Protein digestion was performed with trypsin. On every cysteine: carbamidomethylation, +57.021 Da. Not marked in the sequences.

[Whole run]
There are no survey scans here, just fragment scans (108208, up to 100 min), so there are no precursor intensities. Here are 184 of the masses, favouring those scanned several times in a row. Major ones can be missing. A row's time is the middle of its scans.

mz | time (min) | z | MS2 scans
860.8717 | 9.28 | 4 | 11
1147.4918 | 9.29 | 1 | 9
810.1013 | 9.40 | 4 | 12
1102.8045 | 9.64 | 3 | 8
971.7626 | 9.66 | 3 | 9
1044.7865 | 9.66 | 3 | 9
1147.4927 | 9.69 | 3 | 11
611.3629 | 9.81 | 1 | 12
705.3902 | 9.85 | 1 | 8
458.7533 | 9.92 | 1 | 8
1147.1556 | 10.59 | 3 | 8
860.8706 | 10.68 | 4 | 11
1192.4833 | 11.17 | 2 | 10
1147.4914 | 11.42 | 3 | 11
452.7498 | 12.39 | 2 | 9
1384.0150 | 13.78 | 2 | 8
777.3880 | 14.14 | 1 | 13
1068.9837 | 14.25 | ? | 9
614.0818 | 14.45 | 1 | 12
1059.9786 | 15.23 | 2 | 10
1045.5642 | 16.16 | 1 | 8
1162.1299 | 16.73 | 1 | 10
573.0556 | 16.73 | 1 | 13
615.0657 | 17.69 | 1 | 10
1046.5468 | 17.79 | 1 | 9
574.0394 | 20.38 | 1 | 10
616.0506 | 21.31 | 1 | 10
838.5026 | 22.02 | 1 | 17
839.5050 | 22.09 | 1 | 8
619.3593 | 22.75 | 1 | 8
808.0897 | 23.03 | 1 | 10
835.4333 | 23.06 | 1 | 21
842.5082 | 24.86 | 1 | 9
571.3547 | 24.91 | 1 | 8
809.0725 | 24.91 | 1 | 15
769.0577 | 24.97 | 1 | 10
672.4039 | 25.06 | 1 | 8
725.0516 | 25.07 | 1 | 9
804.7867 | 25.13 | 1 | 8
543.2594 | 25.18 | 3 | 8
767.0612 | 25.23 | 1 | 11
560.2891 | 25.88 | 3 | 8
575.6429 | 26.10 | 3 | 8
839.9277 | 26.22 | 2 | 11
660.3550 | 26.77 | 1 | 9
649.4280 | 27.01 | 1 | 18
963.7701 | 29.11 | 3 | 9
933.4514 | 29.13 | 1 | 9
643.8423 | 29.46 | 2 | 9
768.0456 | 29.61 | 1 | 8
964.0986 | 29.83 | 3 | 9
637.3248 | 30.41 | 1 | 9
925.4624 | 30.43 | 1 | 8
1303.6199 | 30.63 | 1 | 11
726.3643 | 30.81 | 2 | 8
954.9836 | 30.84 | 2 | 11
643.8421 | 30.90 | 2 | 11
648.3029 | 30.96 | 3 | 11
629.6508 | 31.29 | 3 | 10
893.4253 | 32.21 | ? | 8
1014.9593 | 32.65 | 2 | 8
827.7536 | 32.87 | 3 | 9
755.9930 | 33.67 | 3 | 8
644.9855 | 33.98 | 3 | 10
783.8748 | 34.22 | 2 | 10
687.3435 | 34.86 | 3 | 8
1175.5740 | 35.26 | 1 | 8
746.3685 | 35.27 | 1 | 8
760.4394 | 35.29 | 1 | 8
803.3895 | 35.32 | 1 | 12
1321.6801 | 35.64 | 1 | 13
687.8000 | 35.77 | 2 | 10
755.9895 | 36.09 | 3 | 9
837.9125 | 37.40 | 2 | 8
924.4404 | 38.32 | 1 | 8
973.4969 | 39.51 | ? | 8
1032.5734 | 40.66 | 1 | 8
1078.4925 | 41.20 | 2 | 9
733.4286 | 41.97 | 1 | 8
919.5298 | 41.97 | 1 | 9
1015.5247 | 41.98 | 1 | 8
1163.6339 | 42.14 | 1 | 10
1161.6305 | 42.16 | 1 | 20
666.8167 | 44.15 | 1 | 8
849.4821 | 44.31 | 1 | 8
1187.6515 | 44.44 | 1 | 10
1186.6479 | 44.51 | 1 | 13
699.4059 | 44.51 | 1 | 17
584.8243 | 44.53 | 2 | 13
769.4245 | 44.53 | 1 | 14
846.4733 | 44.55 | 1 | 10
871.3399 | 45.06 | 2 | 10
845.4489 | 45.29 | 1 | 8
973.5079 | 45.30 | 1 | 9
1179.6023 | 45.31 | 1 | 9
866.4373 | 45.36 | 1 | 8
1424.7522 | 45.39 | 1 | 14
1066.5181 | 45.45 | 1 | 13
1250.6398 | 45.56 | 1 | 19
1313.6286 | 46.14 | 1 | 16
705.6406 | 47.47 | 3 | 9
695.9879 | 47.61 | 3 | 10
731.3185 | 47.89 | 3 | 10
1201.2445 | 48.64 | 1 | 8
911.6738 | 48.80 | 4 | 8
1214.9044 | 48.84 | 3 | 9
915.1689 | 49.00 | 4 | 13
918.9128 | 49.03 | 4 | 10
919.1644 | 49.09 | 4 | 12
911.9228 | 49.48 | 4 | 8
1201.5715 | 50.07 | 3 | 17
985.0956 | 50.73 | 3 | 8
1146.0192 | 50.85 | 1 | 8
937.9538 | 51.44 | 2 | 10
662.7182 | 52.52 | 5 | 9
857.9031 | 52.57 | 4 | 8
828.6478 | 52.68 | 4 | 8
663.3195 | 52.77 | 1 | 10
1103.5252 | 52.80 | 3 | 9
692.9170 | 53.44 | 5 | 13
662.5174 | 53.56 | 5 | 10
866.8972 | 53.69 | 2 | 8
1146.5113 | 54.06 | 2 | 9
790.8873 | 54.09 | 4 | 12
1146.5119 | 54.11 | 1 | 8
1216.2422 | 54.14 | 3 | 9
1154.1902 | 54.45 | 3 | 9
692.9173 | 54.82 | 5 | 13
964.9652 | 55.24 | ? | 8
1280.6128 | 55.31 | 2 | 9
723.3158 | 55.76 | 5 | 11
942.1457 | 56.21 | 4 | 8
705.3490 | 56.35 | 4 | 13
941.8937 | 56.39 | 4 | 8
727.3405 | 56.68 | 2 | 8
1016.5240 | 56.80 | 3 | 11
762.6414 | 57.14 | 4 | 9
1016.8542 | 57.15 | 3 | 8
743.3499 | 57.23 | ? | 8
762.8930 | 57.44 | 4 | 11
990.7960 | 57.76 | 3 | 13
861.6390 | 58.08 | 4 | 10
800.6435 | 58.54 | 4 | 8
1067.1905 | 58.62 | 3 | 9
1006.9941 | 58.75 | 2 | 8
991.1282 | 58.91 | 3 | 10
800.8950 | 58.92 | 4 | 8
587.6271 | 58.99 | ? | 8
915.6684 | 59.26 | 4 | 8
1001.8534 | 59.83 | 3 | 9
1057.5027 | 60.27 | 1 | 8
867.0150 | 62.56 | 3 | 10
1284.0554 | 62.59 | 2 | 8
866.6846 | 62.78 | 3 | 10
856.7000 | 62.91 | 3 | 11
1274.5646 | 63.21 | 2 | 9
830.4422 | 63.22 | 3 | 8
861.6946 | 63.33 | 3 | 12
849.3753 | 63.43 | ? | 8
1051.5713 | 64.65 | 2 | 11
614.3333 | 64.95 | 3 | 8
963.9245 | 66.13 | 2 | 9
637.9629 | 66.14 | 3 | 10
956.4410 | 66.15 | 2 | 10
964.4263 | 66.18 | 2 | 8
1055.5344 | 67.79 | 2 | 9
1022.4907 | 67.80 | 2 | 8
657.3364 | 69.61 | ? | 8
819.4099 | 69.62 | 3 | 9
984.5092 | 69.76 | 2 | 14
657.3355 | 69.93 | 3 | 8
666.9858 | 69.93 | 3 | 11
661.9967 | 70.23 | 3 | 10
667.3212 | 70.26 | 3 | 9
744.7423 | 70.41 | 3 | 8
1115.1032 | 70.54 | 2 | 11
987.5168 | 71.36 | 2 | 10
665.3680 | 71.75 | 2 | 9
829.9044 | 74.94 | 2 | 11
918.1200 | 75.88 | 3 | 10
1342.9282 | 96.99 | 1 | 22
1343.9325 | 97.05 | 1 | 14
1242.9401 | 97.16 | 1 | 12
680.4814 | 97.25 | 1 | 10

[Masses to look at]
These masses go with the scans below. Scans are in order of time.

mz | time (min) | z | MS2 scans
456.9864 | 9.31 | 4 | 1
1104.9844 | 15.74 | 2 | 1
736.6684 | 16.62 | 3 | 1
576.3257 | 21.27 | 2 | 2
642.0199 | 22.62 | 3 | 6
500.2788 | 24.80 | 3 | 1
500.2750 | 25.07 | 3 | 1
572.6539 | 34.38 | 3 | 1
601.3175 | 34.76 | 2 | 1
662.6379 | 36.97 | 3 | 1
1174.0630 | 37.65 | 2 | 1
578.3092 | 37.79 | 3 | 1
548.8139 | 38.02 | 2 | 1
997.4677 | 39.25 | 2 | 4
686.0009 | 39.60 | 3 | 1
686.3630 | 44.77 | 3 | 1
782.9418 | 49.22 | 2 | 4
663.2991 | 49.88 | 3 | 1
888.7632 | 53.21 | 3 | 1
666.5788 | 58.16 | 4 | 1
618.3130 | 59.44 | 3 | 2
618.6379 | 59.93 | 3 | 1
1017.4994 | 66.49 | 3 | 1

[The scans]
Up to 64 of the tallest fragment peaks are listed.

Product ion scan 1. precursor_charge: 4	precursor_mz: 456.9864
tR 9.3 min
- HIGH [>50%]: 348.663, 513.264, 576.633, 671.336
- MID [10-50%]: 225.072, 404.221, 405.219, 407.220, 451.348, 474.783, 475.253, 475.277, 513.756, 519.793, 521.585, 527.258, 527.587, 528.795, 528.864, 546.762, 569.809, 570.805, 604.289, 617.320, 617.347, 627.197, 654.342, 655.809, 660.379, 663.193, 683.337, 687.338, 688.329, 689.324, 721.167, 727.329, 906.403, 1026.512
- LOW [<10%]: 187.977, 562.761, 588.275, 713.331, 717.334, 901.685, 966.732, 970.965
Rank 1: VKEQSDLADRHAAEGAK (prob. 90%)
Fragment ions: [(404.221, "y4"), (475.253, "y5"), (513.264, "y10++"), (569.809, "y11++"), (683.337, "y7"), (687.338, "b6")]

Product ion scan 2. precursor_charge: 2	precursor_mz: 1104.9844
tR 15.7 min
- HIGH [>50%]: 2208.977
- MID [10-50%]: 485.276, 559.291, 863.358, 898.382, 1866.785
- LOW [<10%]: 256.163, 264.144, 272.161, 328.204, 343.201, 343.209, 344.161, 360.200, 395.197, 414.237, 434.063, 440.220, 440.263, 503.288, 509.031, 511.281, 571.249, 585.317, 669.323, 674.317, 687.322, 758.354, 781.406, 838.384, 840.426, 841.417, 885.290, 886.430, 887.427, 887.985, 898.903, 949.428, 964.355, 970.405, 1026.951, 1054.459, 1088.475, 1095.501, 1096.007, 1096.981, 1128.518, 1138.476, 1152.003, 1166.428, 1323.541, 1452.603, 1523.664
Rank 1: SALAAANSAQ[Deamidated]GQGDEYDQAANR (prob. 90%); or SALAAAN[Deamidated]SAQGQGDEYDQAANR (prob. 5%)
The peaks do not settle the modification site.
Fragment ions for the leading candidate: [(272.161, "b3"), (343.201, "b4"), (360.200, "y3"), (414.237, "b5"), (485.276, "b6"), (559.291, "y5"), (669.323, "b8-NH3"), (674.317, "y6"), (886.430, "b10"), (887.427, "b10 iso1"), (898.382, "y17++"), (1096.007, "prec-H2O++"), (1128.518, "b13"), (1138.476, "y10"), (1323.541, "y12"), (1452.603, "y13"), (1523.664, "y14"), (1866.785, "y18"), (2208.977, "prec")]

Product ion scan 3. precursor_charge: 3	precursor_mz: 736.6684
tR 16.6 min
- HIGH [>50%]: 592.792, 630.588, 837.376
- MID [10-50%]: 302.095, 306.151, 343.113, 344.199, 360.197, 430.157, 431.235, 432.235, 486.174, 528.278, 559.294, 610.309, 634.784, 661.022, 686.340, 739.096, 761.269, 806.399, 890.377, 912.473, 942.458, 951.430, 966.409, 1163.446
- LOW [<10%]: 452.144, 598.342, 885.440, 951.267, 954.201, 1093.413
Against scan 2, the neutral mass is about 0.97 Da lighter. Recurring here: scan 2's y3 and y5. Moved by the same mass: that scan's b10 to 885.440.
Rank 1: SALAAANSAQGQGDEYDQAANR (prob. 90%)
Fragment ions: [(302.095, "GDE internal"), (360.197, "y3"), (430.157, "QGDE internal"), (431.235, "y4"), (559.294, "y5"), (686.340, "b8"), (837.376, "y7"), (885.440, "b10"), (942.458, "b11"), (966.409, "y8")]

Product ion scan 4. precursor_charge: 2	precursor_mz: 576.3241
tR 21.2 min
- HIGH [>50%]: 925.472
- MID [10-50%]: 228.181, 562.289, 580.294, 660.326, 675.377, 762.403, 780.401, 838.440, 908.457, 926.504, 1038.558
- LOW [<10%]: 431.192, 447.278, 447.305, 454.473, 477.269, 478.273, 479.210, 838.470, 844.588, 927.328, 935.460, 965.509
Rank 1: ILSYIDSGKR (prob. 99%)
Fragment ions: [(477.269, "b4"), (479.210, "SYID internal"), (562.289, "y5"), (675.377, "y6"), (838.440, "y7"), (925.472, "y8"), (1038.558, "y9")]

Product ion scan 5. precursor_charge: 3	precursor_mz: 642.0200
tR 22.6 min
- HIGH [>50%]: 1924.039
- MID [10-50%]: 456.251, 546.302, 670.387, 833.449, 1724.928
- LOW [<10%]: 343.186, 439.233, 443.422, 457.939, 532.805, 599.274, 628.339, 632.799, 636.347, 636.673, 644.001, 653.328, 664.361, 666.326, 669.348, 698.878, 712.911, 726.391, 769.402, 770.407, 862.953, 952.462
Rank 1: AKGQPREPQVYTLPPSR (prob. 90%)
Fragment ions: [(439.233, "y4-NH3"), (456.251, "y4"), (546.302, "b10++"), (636.347, "prec-NH3+++"), (669.348, "b12-H2O++"), (670.387, "y6"), (726.391, "b13-NH3++"), (770.407, "y13++"), (833.449, "y7"), (862.953, "y15++"), (1724.928, "y15"), (1924.039, "prec")]

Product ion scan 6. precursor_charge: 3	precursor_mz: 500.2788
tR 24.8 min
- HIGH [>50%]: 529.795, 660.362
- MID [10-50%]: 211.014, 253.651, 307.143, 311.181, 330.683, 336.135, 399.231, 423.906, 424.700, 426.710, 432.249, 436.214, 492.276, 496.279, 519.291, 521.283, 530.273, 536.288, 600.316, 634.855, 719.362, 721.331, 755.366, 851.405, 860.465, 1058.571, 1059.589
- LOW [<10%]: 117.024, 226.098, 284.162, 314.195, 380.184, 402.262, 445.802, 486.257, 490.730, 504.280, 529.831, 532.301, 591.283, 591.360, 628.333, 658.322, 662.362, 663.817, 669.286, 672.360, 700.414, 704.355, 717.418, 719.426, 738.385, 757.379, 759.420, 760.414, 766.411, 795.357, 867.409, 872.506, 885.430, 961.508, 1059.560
Rank 1: TEPLPTTVPGHPPR (prob. 90%)
Fragment ions: [(330.683, "y6++"), (521.283, "y10-NH3++"), (529.795, "y10++"), (634.855, "y12++"), (660.362, "y6"), (759.420, "y7"), (860.465, "y8"), (961.508, "y9"), (1058.571, "y10")]

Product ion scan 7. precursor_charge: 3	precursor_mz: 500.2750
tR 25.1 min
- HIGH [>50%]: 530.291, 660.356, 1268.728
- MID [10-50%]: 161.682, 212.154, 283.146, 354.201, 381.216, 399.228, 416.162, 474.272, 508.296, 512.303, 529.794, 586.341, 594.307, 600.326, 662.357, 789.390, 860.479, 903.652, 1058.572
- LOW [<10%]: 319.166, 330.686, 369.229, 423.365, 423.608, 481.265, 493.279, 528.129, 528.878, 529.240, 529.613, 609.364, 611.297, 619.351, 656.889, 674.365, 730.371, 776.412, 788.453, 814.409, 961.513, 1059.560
The same precursor as scan 6 and at about the same time. The peaks in common include scan 6's y6, y6++, y8, y9, y10 and y10++.
Rank 1: TEPLPTTVPGHPPR (prob. 99%)
Fragment ions: [(330.686, "y6++"), (369.229, "y3"), (399.228, "PTTV internal"), (481.265, "y9++"), (529.794, "y10++"), (586.341, "y11++"), (609.364, "PLPTTV internal"), (660.356, "y6"), (860.479, "y8"), (961.513, "y9"), (1058.572, "y10"), (1268.728, "y12")]

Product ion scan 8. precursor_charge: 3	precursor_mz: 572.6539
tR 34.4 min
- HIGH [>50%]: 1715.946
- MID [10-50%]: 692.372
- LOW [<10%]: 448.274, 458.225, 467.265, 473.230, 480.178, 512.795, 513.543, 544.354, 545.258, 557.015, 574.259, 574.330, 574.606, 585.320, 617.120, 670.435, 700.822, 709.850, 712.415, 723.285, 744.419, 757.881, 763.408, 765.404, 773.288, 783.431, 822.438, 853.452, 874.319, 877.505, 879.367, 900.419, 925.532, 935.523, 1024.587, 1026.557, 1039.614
Rank 1: EVIRDVAGLAPYEKR (prob. 90%)
Fragment ions: [(467.265, "y8++"), (512.795, "b10++"), (692.372, "y5"), (744.419, "y13++"), (763.408, "y6"), (783.431, "b7"), (822.438, "b8-H2O"), (935.523, "b9-H2O"), (1024.587, "b10"), (1715.946, "prec")]

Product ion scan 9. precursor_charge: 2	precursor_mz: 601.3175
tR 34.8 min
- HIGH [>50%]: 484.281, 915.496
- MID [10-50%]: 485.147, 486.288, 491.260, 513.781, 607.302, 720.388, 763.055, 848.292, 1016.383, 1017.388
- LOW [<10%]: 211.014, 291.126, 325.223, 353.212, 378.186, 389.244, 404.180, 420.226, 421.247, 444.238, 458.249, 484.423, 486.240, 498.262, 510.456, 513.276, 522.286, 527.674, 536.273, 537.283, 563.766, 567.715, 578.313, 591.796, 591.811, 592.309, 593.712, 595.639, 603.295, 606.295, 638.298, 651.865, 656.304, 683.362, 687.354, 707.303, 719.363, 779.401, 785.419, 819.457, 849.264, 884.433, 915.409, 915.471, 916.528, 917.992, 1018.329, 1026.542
Rank 1: SAQPVLDLCAK (prob. 99%)
Fragment ions: [(378.186, "y3"), (458.249, "y8++"), (491.260, "y4"), (513.276, "y9-H2O++"), (522.286, "y9++"), (592.309, "prec-H2O++"), (606.295, "y5"), (719.363, "y6"), (915.496, "y8"), (1026.542, "y9-NH3")]

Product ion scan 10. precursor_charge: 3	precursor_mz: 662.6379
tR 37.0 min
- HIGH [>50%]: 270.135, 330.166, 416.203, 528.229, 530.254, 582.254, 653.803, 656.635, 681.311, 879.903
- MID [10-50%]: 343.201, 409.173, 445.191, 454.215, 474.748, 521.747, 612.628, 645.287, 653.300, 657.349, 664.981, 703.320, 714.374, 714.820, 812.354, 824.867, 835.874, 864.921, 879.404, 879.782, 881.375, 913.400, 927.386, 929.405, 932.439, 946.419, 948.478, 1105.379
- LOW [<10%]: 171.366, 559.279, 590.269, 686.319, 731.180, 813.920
Rank 1: LDSELKNMQDMVEDYR (prob. 99%)
Fragment ions: [(330.166, "SEL internal"), (445.191, "b4"), (521.747, "b9-NH3++"), (528.229, "y8++"), (530.254, "b9++"), (582.254, "y4"), (653.300, "b11++"), (656.635, "prec-H2O+++"), (681.311, "y5"), (714.820, "y11++"), (812.354, "y6"), (824.867, "b14++"), (835.874, "y13++"), (879.404, "y14++"), (879.903, "y14++ iso1"), (927.386, "y7")]

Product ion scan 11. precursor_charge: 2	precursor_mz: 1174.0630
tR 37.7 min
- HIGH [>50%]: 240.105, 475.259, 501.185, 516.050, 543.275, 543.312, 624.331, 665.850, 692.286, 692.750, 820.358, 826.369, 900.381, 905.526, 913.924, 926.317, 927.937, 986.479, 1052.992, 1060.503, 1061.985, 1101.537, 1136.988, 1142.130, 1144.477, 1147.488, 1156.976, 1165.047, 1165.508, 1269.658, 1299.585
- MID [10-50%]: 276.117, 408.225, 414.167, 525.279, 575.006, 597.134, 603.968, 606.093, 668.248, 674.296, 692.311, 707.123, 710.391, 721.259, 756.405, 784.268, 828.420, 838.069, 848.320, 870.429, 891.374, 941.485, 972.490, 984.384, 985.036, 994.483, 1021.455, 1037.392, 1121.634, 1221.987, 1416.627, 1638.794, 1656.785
Rank 1: VQWKVDNALQSGNSQESVTEQ (prob. 90%)
Fragment ions: [(276.117, "y2"), (525.279, "b4-NH3"), (674.296, "y6-H2O"), (692.311, "y6"), (756.405, "b6"), (820.358, "y7"), (828.420, "b15++"), (927.937, "b17-NH3++"), (941.485, "b8"), (1021.455, "y9"), (1060.503, "y19++"), (1147.488, "y11-H2O"), (1165.047, "prec-H2O++"), (1165.508, "y11"), (1269.658, "b11"), (1638.794, "b15-NH3")]

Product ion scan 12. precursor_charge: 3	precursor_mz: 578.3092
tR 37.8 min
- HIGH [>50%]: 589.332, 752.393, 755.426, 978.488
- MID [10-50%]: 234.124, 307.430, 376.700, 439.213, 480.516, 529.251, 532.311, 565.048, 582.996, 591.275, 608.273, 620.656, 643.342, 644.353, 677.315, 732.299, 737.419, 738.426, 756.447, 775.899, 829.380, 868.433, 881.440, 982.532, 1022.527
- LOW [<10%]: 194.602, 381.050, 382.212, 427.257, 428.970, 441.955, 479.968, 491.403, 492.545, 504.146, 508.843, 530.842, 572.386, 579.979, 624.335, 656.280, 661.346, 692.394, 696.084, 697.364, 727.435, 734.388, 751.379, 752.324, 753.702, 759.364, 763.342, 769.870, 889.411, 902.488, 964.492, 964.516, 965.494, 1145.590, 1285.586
Rank 1: EGDKVLLPEYGGSQIK (prob. 90%)
Fragment ions: [(376.700, "y7++"), (532.311, "y5"), (589.332, "y6"), (624.335, "b6-H2O"), (727.435, "a7"), (734.388, "y7-H2O"), (737.419, "b7-H2O"), (752.393, "y7"), (755.426, "b7"), (881.440, "y8"), (964.492, "b9-NH3"), (965.494, "b9-NH3 iso1"), (978.488, "y9")]

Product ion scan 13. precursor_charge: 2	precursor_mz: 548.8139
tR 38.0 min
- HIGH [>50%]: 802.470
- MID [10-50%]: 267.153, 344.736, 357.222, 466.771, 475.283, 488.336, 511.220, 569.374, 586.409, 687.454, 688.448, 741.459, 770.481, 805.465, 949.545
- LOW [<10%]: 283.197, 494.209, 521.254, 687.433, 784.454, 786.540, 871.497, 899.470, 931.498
Rank 1: FFDTVLAKR (prob. 99%)
Fragment ions: [(267.153, "a2"), (357.222, "y3-NH3"), (466.771, "y8-NH3++"), (475.283, "y8++"), (511.220, "b4"), (569.374, "y5-NH3"), (586.409, "y5"), (687.454, "y6"), (784.454, "y7-H2O"), (802.470, "y7"), (949.545, "y8")]

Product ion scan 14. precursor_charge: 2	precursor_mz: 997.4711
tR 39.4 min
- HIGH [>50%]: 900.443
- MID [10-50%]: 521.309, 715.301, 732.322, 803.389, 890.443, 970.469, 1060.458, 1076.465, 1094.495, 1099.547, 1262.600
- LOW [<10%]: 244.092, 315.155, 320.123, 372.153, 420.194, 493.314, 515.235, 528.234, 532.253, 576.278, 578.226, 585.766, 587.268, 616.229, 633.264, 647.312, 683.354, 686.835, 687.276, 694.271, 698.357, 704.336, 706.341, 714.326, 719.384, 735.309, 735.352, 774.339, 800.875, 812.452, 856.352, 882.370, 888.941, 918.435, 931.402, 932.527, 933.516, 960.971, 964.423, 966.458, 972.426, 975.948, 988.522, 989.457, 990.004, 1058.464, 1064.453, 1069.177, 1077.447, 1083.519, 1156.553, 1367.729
Rank 1: GFDAGANVYQAPPSSLDER (prob. 90%)
Fragment ions: [(244.092, "DAG internal"), (320.123, "b3"), (616.229, "b7-NH3"), (633.264, "b7"), (704.336, "a8"), (706.341, "y6"), (714.326, "b8-H2O"), (715.301, "b8-NH3"), (732.322, "b8"), (803.389, "y7"), (900.443, "y8"), (1076.465, "b11-H2O"), (1077.447, "b11-NH3"), (1094.495, "b11"), (1099.547, "y10"), (1262.600, "y11")]

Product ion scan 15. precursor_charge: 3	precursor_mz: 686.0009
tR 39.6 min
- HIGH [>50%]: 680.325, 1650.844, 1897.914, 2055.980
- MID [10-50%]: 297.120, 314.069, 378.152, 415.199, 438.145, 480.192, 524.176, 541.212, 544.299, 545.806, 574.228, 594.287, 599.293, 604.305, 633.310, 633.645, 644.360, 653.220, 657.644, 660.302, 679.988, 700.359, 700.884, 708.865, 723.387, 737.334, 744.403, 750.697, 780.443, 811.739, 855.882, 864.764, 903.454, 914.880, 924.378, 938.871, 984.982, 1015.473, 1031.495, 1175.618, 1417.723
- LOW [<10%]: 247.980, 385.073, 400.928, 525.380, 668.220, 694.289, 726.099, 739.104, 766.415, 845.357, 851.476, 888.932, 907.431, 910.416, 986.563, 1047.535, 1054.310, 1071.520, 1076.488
Rank 1: SASCYAELSAIHKFEQSK (prob. 99%)
Fragment ions: [(544.299, "y9++"), (633.310, "y16+++"), (644.360, "y11++"), (679.988, "prec-H2O+++"), (680.325, "prec-NH3+++"), (700.359, "y12-NH3++"), (708.865, "y12++"), (744.403, "y13++"), (766.415, "y6"), (903.454, "y7"), (984.982, "y17++"), (1650.844, "y14"), (1897.914, "y16"), (2055.980, "prec")]

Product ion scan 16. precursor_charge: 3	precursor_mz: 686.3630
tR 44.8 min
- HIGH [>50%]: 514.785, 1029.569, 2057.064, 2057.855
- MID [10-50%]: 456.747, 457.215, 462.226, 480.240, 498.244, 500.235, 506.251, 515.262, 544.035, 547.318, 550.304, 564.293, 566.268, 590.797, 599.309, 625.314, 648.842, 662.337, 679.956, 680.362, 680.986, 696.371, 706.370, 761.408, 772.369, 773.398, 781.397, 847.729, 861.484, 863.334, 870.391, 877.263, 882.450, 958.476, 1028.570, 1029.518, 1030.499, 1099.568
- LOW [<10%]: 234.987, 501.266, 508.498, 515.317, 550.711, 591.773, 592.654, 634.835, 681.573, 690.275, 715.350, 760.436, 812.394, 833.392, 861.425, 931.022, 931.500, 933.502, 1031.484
Rank 1: VGERAPNFSAPAVVDGEITK (prob. 90%)
Fragment ions: [(506.251, "b10-H2O++"), (514.785, "y10++"), (515.262, "b10++"), (547.318, "y5"), (550.304, "y11++"), (590.797, "b12-NH3++"), (599.309, "b12++"), (648.842, "b13++"), (662.337, "y6"), (680.362, "prec-H2O+++"), (706.370, "b7-H2O"), (761.408, "y7"), (931.500, "y9"), (958.476, "b9"), (1028.570, "y10"), (1029.518, "b10"), (2057.064, "prec")]

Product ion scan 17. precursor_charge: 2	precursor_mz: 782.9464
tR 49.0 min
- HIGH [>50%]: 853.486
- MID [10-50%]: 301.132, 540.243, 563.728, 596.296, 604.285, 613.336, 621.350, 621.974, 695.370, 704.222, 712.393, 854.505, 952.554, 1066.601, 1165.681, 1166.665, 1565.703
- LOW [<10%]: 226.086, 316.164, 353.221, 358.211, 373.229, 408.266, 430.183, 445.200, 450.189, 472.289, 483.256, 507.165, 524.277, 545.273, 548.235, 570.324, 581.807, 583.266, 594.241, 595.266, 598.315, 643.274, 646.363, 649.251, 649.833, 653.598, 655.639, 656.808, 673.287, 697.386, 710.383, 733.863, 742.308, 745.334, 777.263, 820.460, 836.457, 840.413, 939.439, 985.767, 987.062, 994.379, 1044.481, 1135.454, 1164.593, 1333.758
Rank 1: TGQIVNVPVGPGTLGR (prob. 90%)
Fragment ions: [(353.221, "VPVG internal"), (596.296, "b6-NH3"), (613.336, "b6"), (695.370, "b7-NH3"), (712.393, "b7"), (836.457, "y9-NH3"), (853.486, "y9"), (952.554, "y10"), (1066.601, "y11"), (1165.681, "y12"), (1333.758, "b14")]

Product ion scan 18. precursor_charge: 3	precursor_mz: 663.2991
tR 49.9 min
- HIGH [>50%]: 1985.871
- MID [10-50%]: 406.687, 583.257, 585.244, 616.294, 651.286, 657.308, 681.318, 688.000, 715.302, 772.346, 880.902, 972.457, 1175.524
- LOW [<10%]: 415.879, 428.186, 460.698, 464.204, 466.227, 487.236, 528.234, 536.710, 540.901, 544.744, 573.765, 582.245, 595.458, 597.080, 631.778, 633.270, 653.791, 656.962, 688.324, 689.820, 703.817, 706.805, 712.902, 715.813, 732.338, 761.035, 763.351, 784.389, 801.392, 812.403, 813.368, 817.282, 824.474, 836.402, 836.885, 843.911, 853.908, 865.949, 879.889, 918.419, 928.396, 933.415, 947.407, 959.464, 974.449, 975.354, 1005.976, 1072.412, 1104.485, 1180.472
Rank 1: LDSELKN[Deamidated]MQDMVEDYR selected as M+1 (prob. 50%); or something unlisted (prob. 50%)
Fragment ions: [(406.687, "y6++"), (464.204, "y7++"), (528.234, "y8++"), (582.245, "y4"), (585.244, "y9-NH3++"), (653.791, "b11++"), (656.962, "prec-H2O+++"), (681.318, "y5"), (706.805, "y11-NH3++"), (715.302, "y11++"), (763.351, "y12-NH3++"), (801.392, "b7"), (879.889, "y14++"), (928.396, "y15-H2O++"), (1175.524, "b10")]

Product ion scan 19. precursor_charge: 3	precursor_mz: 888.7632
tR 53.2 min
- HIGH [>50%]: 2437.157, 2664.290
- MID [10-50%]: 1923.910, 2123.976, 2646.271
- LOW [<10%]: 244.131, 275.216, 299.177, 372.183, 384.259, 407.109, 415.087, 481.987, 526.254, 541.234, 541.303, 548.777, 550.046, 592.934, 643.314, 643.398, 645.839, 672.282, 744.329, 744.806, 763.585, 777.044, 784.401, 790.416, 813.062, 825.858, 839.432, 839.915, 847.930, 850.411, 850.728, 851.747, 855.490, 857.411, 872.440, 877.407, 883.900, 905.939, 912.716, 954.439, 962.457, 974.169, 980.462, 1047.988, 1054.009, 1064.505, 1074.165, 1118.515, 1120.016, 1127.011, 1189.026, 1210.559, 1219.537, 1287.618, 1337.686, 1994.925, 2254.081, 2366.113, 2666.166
Rank 1: VQALEEANN[Deamidated]DLENKIQDWYDKK (prob. 50%); or VQALEEAN[Deamidated]NDLENKIQDWYDKK (prob. 35%)
The peaks do not settle the modification site.
Fragment ions for the leading candidate: [(244.131, "DK internal"), (299.177, "b3"), (541.303, "b5"), (790.416, "y12++"), (813.062, "y20+++"), (847.930, "y13++"), (905.939, "b16++"), (954.439, "b17-H2O++"), (962.457, "y15++"), (1047.988, "b18-NH3++"), (1118.515, "y18-NH3++"), (1127.011, "y18++"), (1210.559, "y20-NH3++"), (1337.686, "y10"), (1923.910, "y15"), (1994.925, "y16"), (2123.976, "y17"), (2366.113, "y19"), (2437.157, "y20"), (2664.290, "prec")]

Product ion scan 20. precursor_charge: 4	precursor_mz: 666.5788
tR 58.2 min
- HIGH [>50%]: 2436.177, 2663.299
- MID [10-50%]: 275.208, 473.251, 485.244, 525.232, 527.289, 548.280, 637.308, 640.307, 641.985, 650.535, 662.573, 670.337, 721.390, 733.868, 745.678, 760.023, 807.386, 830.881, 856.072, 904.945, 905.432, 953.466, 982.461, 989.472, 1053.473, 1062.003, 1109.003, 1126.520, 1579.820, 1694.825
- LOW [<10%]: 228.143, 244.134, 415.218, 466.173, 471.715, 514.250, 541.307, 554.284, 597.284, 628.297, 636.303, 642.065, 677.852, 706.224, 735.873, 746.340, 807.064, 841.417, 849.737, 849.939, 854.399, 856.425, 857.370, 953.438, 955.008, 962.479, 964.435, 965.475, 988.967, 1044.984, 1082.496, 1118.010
Rank 1: VQALEEANNDLENKIQDWYDKK (prob. 99%)
Fragment ions: [(275.208, "y2"), (541.307, "b5"), (548.280, "y8++"), (670.337, "b6"), (733.868, "y11++"), (841.417, "b15++"), (854.399, "y6"), (904.945, "y14++"), (953.466, "y15-NH3++"), (964.435, "y7-H2O"), (982.461, "y7"), (988.967, "y16-NH3++"), (1053.473, "y17-NH3++"), (1062.003, "y17++"), (1118.010, "y18-NH3++"), (1126.520, "y18++"), (1579.820, "y12"), (1694.825, "y13"), (2436.177, "y20"), (2663.299, "prec")]

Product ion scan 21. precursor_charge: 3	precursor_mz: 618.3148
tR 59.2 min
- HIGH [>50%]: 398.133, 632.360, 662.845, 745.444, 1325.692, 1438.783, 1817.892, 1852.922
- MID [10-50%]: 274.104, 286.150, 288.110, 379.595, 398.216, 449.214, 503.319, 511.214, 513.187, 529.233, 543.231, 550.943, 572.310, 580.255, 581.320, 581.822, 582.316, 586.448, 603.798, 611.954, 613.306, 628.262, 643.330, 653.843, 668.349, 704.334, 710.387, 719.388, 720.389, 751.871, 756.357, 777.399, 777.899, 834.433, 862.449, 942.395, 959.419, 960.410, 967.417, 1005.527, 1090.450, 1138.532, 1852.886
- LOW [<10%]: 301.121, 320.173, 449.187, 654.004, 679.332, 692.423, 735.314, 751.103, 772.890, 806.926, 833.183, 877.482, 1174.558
Rank 1: EGNDLYREMIESGVIK (prob. 99%)
Fragment ions: [(274.104, "ESG internal"), (398.133, "b4-H2O"), (449.214, "YRE internal"), (503.319, "y5"), (511.214, "b5-H2O"), (529.233, "b5"), (572.310, "y10-H2O++"), (580.255, "YREM internal"), (581.320, "y10++"), (581.822, "y10++ iso1"), (632.360, "y6"), (653.843, "y11-H2O++"), (662.845, "y11++"), (710.387, "y12-H2O++"), (719.388, "y12++"), (745.444, "y7"), (862.449, "y15++"), (959.419, "b8-H2O"), (960.410, "b8-NH3"), (1005.527, "y9"), (1090.450, "b9-H2O")]

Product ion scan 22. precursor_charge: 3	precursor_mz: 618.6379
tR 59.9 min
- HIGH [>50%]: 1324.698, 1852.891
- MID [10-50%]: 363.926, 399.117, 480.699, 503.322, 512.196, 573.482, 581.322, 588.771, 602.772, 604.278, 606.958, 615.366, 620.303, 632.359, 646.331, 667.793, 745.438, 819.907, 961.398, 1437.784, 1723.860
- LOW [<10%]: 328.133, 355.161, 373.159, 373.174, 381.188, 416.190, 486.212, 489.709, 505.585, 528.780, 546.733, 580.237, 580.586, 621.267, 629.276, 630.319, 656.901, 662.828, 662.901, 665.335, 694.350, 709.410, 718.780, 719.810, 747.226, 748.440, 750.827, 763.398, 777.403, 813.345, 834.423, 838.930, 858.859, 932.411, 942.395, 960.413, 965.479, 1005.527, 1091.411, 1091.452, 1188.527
Compared with scan 21, this peptide measures about 0.97 Da heavier. The peaks in common include that scan's y5, y6, y7, y9 and y10++.
Rank 1: EGN[Deamidated]DLYREMIESGVIK (prob. 80%); or something unlisted (prob. 20%)
Fragment ions: [(373.174, "ESGV internal"), (399.117, "b4-H2O"), (416.190, "b7-H2O++"), (480.699, "b8-H2O++"), (489.709, "b8++"), (503.322, "y5"), (512.196, "b5-H2O"), (581.322, "y10++"), (602.772, "b10-H2O++"), (632.359, "y6"), (667.793, "b11-NH3++"), (719.810, "b12++"), (745.438, "y7"), (834.423, "y14++"), (960.413, "b8-H2O"), (961.398, "b8-NH3"), (1005.527, "y9"), (1091.452, "b9-H2O"), (1324.698, "y11"), (1437.784, "y12")]

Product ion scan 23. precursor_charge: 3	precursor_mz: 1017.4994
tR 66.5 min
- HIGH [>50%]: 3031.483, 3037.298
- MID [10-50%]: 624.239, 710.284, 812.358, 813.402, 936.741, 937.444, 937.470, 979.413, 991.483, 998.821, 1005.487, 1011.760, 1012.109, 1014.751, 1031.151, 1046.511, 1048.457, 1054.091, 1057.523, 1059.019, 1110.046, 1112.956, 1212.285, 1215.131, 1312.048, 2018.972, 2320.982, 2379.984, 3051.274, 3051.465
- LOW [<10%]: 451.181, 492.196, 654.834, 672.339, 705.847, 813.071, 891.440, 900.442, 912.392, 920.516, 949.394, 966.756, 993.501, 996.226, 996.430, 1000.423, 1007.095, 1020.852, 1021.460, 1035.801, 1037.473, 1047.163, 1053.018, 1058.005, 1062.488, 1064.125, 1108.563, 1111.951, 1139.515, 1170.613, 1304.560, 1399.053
Rank 1: VLYDAEISQIHQSVTDTNVILSMDN[Deamidated]SR selected as M+1 (prob. 20%); or VLYDAEISQIHQSVTDTN[Deamidated]VILSMDNSR[Deamidated] (prob. 5%); or something unlisted (prob. 75%)
Fragment ions for the leading candidate: [(492.196, "y4"), (710.284, "y6"), (891.440, "b8"), (900.442, "b16++"), (1057.523, "b19++"), (1170.613, "b21++")]

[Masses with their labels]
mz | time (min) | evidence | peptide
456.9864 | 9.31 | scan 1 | VKEQSDLADRHAAEGAK
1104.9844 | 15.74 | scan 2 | SALAAANSAQ[Deamidated]GQGDEYDQAANR (site uncertain)
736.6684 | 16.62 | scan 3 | SALAAANSAQGQGDEYDQAANR
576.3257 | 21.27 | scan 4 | ILSYIDSGKR
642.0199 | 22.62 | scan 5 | AKGQPREPQVYTLPPSR
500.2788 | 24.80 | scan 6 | TEPLPTTVPGHPPR
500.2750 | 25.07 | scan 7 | TEPLPTTVPGHPPR
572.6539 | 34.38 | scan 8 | EVIRDVAGLAPYEKR
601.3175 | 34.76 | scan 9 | SAQPVLDLCAK
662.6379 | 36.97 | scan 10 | LDSELKNMQDMVEDYR
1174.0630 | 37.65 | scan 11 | VQWKVDNALQSGNSQESVTEQ
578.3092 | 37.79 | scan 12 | EGDKVLLPEYGGSQIK
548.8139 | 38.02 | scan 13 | FFDTVLAKR
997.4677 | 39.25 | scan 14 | GFDAGANVYQAPPSSLDER
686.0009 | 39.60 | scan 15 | SASCYAELSAIHKFEQSK
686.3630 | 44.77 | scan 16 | VGERAPNFSAPAVVDGEITK
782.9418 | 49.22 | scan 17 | TGQIVNVPVGPGTLGR
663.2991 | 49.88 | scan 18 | LDSELKN[Deamidated]MQDMVEDYR selected as M+1 (uncertain)
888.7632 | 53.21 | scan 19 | VQALEEANN[Deamidated]DLENKIQDWYDKK (site uncertain)
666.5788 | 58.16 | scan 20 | VQALEEANNDLENKIQDWYDKK
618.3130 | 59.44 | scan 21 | EGNDLYREMIESGVIK
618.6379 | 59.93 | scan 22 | EGN[Deamidated]DLYREMIESGVIK (uncertain)
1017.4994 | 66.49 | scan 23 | VLYDAEISQIHQSVTDTNVILSMDN[Deamidated]SR selected as M+1 (only a guess)